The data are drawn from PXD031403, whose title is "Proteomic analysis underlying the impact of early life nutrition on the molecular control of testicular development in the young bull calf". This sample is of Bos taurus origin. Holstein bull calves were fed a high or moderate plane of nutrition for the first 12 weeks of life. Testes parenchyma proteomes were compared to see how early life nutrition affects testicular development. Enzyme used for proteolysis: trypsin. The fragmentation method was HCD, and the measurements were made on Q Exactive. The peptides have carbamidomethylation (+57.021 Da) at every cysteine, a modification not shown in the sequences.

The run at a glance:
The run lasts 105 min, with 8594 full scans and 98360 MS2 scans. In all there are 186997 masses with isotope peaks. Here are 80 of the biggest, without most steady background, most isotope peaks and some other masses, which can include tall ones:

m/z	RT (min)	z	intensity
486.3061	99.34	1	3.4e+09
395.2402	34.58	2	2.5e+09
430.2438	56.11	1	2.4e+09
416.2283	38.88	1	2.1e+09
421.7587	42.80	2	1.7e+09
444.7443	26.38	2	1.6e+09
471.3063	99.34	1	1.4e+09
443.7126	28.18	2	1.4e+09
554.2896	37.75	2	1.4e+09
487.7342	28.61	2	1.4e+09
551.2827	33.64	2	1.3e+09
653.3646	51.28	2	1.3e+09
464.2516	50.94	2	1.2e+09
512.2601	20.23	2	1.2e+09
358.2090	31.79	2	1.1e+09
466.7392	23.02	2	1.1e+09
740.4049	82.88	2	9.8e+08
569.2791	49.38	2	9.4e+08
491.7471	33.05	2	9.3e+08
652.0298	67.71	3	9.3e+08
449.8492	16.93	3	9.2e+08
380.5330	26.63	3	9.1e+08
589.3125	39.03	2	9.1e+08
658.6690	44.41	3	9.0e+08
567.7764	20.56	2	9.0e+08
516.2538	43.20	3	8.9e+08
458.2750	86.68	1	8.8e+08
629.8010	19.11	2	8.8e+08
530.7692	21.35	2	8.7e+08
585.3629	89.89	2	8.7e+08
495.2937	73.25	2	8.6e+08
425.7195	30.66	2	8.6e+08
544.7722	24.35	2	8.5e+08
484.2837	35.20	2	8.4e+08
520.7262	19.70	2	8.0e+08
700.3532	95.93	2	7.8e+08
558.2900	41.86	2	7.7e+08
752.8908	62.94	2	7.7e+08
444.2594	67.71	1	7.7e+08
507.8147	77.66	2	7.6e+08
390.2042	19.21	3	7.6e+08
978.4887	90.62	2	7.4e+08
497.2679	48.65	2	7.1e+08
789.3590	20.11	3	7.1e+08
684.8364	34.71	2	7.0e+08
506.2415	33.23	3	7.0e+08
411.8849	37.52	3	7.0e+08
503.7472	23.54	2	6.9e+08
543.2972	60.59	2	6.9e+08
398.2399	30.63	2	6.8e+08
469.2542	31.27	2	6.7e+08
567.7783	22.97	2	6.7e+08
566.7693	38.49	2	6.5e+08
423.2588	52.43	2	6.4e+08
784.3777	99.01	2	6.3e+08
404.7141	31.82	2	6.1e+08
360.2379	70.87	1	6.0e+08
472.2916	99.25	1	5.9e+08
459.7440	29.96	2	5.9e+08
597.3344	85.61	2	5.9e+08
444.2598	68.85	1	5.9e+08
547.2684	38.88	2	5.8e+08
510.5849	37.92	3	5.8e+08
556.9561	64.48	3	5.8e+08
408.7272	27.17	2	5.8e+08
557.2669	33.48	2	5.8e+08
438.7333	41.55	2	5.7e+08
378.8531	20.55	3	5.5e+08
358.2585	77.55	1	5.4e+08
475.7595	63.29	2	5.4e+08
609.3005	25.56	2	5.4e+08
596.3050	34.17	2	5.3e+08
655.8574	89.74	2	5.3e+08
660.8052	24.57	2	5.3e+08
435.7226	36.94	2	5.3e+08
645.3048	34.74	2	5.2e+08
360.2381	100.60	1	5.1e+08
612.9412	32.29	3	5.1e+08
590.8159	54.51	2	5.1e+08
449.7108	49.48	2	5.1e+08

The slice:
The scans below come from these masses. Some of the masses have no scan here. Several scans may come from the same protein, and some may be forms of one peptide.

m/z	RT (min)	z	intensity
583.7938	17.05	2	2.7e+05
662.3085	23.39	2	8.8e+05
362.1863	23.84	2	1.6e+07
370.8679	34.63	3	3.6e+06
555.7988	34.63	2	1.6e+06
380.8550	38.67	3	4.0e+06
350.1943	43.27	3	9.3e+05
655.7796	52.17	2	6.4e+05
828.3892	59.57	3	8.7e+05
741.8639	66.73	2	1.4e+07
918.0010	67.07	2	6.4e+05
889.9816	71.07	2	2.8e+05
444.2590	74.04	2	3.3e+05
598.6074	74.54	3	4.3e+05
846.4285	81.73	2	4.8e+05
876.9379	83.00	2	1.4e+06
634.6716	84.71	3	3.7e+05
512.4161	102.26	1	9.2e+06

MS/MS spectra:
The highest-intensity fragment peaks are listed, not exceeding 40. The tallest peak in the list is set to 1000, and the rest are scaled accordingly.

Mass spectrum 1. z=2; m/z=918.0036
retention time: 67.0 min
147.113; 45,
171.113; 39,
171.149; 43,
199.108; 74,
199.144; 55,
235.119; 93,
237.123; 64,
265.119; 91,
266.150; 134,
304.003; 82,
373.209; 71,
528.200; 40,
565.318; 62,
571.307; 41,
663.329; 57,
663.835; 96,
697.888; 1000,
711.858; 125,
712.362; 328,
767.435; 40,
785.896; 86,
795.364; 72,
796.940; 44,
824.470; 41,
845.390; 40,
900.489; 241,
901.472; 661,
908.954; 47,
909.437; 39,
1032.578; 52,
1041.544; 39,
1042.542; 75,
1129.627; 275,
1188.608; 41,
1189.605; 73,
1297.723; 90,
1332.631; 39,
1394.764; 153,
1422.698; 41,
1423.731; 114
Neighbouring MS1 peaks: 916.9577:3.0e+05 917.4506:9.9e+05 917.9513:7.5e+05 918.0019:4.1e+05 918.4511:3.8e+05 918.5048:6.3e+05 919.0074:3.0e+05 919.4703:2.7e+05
Interpretation: ELPTPPAPPPAPVPTPEK, 99%
From: Proline rich coiled-coil 2A (PRRC2A, E1BAF6)
Fragment annotation:
147.113,y1
373.209,y3
571.307,y5
767.435,y7
1032.578,y10
1129.627,y11
565.318,y11^2
1297.723,y13
1394.764,y14
697.888,y14^2
796.940,y16^2
900.489,b9
171.113,int. PT-CO
199.108,int. PT
266.150,int. PPA

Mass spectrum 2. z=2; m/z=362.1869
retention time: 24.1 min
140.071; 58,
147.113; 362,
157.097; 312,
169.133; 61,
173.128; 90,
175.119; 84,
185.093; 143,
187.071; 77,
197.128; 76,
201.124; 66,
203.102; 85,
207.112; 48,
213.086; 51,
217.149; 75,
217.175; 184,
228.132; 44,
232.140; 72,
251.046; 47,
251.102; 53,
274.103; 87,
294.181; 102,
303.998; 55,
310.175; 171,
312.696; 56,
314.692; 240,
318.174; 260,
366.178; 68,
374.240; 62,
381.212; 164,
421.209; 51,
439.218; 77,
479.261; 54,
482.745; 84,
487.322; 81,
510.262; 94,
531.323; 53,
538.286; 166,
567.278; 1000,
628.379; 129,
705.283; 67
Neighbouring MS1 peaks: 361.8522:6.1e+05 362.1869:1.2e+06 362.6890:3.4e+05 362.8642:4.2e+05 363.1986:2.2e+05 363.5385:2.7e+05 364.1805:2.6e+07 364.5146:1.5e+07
Interpretation: GVGESFK, 99%
From: Hypoxia up-regulated protein 1 (HYOU1, A0A3Q1MJM1)
Fragment annotation:
147.113,y1
294.181,y2
381.212,y3
567.278,y5
157.097,b2
274.103,int. GES

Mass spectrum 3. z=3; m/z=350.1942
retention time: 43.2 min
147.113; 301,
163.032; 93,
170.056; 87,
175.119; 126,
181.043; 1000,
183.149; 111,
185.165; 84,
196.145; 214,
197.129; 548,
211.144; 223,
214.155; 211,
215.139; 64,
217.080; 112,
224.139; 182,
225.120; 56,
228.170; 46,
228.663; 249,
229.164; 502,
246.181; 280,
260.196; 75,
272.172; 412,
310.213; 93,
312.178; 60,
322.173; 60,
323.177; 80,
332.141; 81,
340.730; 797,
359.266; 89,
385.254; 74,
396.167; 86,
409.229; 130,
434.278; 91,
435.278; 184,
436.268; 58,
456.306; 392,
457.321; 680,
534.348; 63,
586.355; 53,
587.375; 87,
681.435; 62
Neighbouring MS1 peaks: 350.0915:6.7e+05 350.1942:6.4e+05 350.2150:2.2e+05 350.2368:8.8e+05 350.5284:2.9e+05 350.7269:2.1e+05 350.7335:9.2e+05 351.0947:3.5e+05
Interpretation: EFHILPHR, 90%
From: Protein odr-4 homolog (ODR4, F1N582)
Fragment annotation:
175.119,y1
312.178,y2
409.229,y3
396.167,b3-H2O

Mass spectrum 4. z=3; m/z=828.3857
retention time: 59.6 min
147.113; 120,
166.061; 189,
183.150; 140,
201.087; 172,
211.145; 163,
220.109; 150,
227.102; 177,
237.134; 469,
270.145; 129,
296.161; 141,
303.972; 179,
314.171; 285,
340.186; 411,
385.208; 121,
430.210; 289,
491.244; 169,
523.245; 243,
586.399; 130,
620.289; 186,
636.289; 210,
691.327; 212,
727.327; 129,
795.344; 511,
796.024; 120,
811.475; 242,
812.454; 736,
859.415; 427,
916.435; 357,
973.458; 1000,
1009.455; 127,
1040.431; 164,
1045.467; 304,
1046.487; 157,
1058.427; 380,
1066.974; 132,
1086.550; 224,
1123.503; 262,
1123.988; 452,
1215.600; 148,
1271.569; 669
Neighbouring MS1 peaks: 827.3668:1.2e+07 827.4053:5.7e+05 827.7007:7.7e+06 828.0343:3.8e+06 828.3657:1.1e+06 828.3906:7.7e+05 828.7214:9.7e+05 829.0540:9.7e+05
Interpretation: ETAGPEAADSEPLELGGPAAESEQK, 90%
From: Hypoxia up-regulated protein 1 (HYOU1, A0A3Q1MJM1)
Fragment annotation:
147.113,y1
491.244,y4
620.289,y5
691.327,y6
859.415,y8
430.210,y8^2
916.435,y9
973.458,y10
1086.550,y11
727.327,b8
1058.427,b11
340.186,int. EPL

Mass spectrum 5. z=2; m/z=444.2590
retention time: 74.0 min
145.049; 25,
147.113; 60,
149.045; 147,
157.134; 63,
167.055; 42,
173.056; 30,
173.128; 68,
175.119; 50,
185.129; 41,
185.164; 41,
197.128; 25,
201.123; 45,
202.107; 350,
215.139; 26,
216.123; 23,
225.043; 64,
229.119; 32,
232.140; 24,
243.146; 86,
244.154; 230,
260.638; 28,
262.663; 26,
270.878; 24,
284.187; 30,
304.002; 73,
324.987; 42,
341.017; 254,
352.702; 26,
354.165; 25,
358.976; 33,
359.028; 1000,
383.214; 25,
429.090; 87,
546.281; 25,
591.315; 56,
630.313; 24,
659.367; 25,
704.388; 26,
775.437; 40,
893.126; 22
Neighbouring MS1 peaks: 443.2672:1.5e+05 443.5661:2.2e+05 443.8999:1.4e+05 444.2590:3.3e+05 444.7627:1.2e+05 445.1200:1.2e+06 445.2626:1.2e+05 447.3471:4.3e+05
Interpretation: none found

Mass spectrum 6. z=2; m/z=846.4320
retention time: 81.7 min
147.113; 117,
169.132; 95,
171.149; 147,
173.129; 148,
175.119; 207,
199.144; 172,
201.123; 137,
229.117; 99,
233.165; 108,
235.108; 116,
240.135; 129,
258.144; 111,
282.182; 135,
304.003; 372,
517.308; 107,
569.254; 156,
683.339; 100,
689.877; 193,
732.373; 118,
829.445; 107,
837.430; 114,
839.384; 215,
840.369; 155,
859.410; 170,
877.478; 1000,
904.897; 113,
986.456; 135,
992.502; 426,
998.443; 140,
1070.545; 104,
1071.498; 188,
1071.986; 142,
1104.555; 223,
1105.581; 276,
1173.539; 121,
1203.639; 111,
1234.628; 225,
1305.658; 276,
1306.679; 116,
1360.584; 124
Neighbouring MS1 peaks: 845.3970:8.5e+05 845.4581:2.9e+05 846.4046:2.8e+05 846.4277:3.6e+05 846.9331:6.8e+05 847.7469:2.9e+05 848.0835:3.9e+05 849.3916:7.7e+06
Interpretation: GTVEAELDPVEYTLR, 99%
From: Ribonuclease P protein subunit p20 (POP7, Q0II25)
Fragment annotation:
175.119,y1
877.478,y7
992.502,y8
1105.581,y9
1234.628,y10
1305.658,y11
258.144,b3
240.135,b3-H2O
569.254,b6-H2O
837.430,precursor-H2O^2
173.129,int. TV-CO
201.123,int. TV
229.117,int. VE

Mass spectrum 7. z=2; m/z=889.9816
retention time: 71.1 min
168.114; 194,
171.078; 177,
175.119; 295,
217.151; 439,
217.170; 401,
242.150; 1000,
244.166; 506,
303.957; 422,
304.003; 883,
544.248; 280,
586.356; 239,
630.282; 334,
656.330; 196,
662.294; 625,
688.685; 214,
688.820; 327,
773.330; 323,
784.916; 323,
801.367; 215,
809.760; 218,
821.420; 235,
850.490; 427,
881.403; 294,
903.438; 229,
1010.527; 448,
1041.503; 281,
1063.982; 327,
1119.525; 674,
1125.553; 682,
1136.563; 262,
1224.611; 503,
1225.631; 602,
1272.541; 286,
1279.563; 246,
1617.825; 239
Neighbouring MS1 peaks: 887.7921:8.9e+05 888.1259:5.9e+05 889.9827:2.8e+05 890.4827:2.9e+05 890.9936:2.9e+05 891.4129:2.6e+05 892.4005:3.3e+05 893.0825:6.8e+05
Interpretation: LQVTLVDCPGHASLIR, 90%
From: Selenocysteine-specific elongation factor (EEFSEC, A3KN48)
Fragment annotation:
175.119,y1
850.490,y8
1010.527,y9
1125.553,y10
1224.611,y11
242.150,b2

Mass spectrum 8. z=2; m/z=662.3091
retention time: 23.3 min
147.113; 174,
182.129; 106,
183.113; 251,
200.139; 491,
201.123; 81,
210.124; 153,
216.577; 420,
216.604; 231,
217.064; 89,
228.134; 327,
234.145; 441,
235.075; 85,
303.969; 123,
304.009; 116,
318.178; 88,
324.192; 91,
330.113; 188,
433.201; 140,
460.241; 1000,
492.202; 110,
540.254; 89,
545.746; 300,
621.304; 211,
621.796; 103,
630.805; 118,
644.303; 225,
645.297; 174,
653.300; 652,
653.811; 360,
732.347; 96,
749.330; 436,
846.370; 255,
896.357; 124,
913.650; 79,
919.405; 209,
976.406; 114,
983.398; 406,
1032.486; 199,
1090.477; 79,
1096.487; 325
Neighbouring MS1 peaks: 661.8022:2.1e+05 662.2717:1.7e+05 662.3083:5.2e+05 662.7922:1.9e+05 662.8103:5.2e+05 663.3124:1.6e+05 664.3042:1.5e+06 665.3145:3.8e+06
Interpretation: QVLSM[Oxidation]SSDPESK, 99%
From: Constitutive coactivator of peroxisome proliferator-activated receptor gamma (FAM120B, A6QNT4)
Fragment annotation:
147.113,y1
234.145,y2
460.241,y4
749.330,y7
983.398,y9
492.202,y9^2
1096.487,y10
228.134,b2
1090.477,b10
919.405,y9-CH4SO
1032.486,y10-CH4SO
210.124,b2-H2O
324.192,b3-NH3
644.303,b6-H2O
645.297,b6-NH3
846.370,b8-H2O
200.139,a2
653.300,precursor-H2O^2
183.113,int. LS-H2O
201.123,int. LS
217.064,int. SM[Oxidation]-H2O
235.075,int. SM[Oxidation]

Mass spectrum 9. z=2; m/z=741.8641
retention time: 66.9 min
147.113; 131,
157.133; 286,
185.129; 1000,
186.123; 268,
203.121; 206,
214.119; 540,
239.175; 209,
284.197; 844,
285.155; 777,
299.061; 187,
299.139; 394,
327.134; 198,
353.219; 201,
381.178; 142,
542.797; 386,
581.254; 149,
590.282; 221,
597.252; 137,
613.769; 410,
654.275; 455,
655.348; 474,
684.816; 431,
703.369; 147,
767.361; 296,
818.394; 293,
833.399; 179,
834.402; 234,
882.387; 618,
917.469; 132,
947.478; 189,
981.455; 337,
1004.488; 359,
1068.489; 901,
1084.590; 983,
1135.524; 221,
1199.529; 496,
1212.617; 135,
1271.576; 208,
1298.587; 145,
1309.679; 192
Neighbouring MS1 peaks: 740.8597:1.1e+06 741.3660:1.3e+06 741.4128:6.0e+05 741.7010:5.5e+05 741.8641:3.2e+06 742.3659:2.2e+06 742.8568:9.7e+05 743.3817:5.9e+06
Interpretation: LAVMSVDLGSESM[Oxidation]K, 99%
From: Hypoxia up-regulated protein 1 (HYOU1, A0A3Q1MJM1)
Fragment annotation:
147.113,y1
381.178,y3
597.252,y5
654.275,y6
767.361,y7
882.387,y8
981.455,y9
1068.489,y10
1199.529,y11
1298.587,y12
185.129,b2
284.197,b3
590.282,y6-CH4SO
818.394,y8-CH4SO
1004.488,y10-CH4SO
1135.524,y11-CH4SO
157.133,a2

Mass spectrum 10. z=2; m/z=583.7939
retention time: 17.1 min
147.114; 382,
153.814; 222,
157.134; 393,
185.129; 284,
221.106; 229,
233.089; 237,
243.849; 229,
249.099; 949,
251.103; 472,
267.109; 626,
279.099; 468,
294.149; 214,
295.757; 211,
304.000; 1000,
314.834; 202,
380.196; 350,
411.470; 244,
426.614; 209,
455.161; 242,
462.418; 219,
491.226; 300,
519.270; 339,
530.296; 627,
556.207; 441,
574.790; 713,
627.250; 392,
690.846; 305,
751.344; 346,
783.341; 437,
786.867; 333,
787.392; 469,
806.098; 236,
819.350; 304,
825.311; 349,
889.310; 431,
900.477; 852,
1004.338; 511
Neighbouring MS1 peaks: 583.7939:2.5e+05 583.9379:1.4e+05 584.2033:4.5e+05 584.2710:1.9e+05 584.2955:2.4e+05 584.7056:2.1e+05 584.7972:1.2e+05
Interpretation: EHLEQPTGQK, 99%
From: Hypoxia up-regulated protein 1 (HYOU1, A0A3Q1MJM1)
Fragment annotation:
147.114,y1
530.296,y5
787.392,y7
900.477,y8
519.270,y9^2
267.109,b2
380.196,b3
249.099,b2-H2O
491.226,b4-H2O
574.790,precursor-H2O^2

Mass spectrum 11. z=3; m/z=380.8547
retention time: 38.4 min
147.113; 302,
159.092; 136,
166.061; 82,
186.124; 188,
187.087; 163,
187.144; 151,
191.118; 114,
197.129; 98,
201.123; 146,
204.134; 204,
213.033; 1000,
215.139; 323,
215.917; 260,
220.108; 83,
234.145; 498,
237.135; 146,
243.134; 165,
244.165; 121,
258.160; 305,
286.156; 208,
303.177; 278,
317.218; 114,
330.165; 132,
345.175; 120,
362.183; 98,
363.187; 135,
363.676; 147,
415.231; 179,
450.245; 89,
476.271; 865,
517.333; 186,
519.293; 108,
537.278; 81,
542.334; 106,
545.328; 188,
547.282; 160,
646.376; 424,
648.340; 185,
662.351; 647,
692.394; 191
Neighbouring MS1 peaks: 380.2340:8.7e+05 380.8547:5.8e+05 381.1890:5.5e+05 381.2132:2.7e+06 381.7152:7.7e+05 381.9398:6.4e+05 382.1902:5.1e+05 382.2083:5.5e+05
Interpretation: no confident match

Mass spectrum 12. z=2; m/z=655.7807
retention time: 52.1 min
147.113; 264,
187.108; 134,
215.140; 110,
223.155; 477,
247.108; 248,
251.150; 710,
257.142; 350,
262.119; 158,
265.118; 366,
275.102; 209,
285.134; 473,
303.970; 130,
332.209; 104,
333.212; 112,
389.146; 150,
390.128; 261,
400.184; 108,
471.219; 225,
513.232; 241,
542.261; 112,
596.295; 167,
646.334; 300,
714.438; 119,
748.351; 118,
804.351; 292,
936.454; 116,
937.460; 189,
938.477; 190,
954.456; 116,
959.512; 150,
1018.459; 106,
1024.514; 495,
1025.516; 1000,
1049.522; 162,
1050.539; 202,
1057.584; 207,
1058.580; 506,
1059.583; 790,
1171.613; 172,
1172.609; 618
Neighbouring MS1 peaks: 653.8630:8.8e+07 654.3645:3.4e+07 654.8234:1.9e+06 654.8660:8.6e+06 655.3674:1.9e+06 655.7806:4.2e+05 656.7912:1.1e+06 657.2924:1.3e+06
Interpretation: no peptide assigned

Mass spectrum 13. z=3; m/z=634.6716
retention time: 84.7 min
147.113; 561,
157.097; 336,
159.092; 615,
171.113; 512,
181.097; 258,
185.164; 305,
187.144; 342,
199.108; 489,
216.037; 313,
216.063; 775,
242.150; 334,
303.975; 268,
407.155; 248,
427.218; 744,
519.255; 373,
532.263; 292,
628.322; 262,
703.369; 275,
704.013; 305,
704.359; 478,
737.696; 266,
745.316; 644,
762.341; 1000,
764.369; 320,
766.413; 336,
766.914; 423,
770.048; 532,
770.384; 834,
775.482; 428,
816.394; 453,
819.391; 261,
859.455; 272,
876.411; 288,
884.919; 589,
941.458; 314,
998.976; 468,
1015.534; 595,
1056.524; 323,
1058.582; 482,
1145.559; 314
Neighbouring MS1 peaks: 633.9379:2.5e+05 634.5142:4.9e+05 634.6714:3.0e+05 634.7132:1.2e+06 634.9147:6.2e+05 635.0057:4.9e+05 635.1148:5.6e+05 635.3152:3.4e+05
Interpretation: SPWFIQKPEDVVTLDK, 90%
From: Constitutive coactivator of peroxisome proliferator-activated receptor gamma (FAM120B, A6QNT4)
Fragment annotation:
147.113,y1
1015.534,y9
766.413,y13^2
859.455,y14^2
157.097,a2
159.092,Imm-W
766.914,y13^2 iso1

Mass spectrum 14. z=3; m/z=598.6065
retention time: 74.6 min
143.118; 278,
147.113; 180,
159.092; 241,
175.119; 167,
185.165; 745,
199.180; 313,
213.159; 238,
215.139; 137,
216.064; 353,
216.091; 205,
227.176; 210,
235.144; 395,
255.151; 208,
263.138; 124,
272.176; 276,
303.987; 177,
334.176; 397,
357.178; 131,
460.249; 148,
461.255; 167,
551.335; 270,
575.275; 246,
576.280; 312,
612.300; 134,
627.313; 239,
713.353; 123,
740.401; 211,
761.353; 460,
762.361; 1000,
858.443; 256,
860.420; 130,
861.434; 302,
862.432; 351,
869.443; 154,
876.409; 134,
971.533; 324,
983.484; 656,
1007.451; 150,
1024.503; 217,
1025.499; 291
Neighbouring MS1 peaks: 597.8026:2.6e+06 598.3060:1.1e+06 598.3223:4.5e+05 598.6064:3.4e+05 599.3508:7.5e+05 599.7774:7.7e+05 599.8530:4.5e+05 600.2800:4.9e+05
Interpretation: WLSGDEVMYTHWNR, 90%
From: C-type mannose receptor 2 (MRC2, A0A3Q1M5H7)
Fragment annotation:
175.119,y1
612.300,y4
713.353,y5
357.178,y5^2
876.409,y6
1007.451,y7
272.176,a2
159.092,Imm-W
Another precursor seems to contribute: VLNELYSVMK (2+, m/z 598.32): y1 147.113, b2 213.159, y5 627.313, y6 740.401, y7 869.443, y8 983.484

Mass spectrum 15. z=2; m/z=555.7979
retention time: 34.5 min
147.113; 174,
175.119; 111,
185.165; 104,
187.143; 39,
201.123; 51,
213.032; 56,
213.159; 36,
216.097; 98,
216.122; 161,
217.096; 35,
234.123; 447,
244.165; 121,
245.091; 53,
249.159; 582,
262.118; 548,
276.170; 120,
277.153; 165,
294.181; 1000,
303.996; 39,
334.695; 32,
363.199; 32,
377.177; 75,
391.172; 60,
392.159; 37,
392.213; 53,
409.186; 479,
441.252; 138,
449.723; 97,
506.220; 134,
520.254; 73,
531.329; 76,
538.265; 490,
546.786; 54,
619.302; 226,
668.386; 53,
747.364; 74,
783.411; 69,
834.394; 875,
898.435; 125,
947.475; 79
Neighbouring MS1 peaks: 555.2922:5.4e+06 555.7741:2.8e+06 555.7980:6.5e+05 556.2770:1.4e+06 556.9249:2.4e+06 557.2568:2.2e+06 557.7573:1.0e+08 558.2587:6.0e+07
Interpretation: VLDDHSVIGR, 90%
From: Selenocysteine-specific elongation factor (EEFSEC, A3KN48)
Fragment annotation:
175.119,y1
531.329,y5
668.386,y6
334.695,y6^2
783.411,y7
392.213,y7^2
898.435,y8
449.723,y8^2
213.159,b2
185.165,a2
546.786,precursor-H2O^2

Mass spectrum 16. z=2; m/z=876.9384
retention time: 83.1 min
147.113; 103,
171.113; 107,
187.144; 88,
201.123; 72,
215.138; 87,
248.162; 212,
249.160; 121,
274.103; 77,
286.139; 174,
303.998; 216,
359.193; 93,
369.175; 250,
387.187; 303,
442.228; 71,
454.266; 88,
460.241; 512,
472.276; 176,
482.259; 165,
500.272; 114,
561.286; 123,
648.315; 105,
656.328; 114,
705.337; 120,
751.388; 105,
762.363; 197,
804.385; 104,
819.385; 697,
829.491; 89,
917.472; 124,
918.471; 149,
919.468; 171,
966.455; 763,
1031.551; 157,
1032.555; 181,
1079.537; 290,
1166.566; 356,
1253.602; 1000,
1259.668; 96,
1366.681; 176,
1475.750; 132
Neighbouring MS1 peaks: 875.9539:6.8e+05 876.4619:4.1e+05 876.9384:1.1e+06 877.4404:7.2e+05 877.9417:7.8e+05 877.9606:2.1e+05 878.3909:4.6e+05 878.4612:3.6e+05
Interpretation: LGN[Deamidated]TISSLFGGGSTPDTK, 99%
From: Hypoxia up-regulated protein 1 (HYOU1, A0A3Q1MJM1)
Fragment annotation:
147.113,y1
248.162,y2
460.241,y4
561.286,y5
648.315,y6
705.337,y7
762.363,y8
819.385,y9
966.455,y10
1079.537,y11
1166.566,y12
1253.602,y13
1366.681,y14
171.113,b2
286.139,b3
387.187,b4
500.272,b5
442.228,y4-H2O
369.175,b4-H2O
482.259,b5-H2O
656.328,b7-H2O
917.472,b9-NH3
359.193,a4
472.276,a5
187.144,int. TI-CO
201.123,int. IS
215.138,int. TI
274.103,int. GN[Deamidated]T

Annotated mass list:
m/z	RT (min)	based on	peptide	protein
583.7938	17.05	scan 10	EHLEQPTGQK	HYOU1
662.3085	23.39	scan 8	QVLSM[Oxidation]SSDPESK	FAM120B
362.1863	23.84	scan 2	GVGESFK	HYOU1
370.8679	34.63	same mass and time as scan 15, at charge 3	VLDDHSVIGR	EEFSEC
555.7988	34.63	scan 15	VLDDHSVIGR	EEFSEC
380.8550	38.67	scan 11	unknown	-
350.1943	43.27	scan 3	EFHILPHR	ODR4
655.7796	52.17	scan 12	unknown	-
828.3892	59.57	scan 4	ETAGPEAADSEPLELGGPAAESEQK	HYOU1
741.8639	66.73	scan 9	LAVMSVDLGSESM[Oxidation]K	HYOU1
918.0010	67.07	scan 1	ELPTPPAPPPAPVPTPEK	PRRC2A
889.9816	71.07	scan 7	LQVTLVDCPGHASLIR	EEFSEC
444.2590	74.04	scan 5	unknown	-
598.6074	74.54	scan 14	WLSGDEVMYTHWNR	MRC2
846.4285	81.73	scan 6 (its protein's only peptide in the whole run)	GTVEAELDPVEYTLR	POP7 (rests on one peptide)
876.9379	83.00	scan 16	LGN[Deamidated]TISSLFGGGSTPDTK	HYOU1
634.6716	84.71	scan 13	SPWFIQKPEDVVTLDK	FAM120B
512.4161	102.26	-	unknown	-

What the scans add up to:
- Scans 2, 4, 9, 10 and 16: 5 peptides of Hypoxia up-regulated protein 1 (HYOU1, A0A3Q1MJM1). These scans cover residues 80-93, 570-576, 624-641 and 1007-1041 of its 1049 residues.
- Scans 7 and 15: 2 peptides of Selenocysteine-specific elongation factor (EEFSEC, A3KN48). These scans cover residues 80-95 and 476-485 of its 589 residues.
- Scans 8 and 13: 2 peptides of Constitutive coactivator of peroxisome proliferator-activated receptor gamma (FAM120B, A6QNT4). These scans cover residues 311-338 of its 700 residues.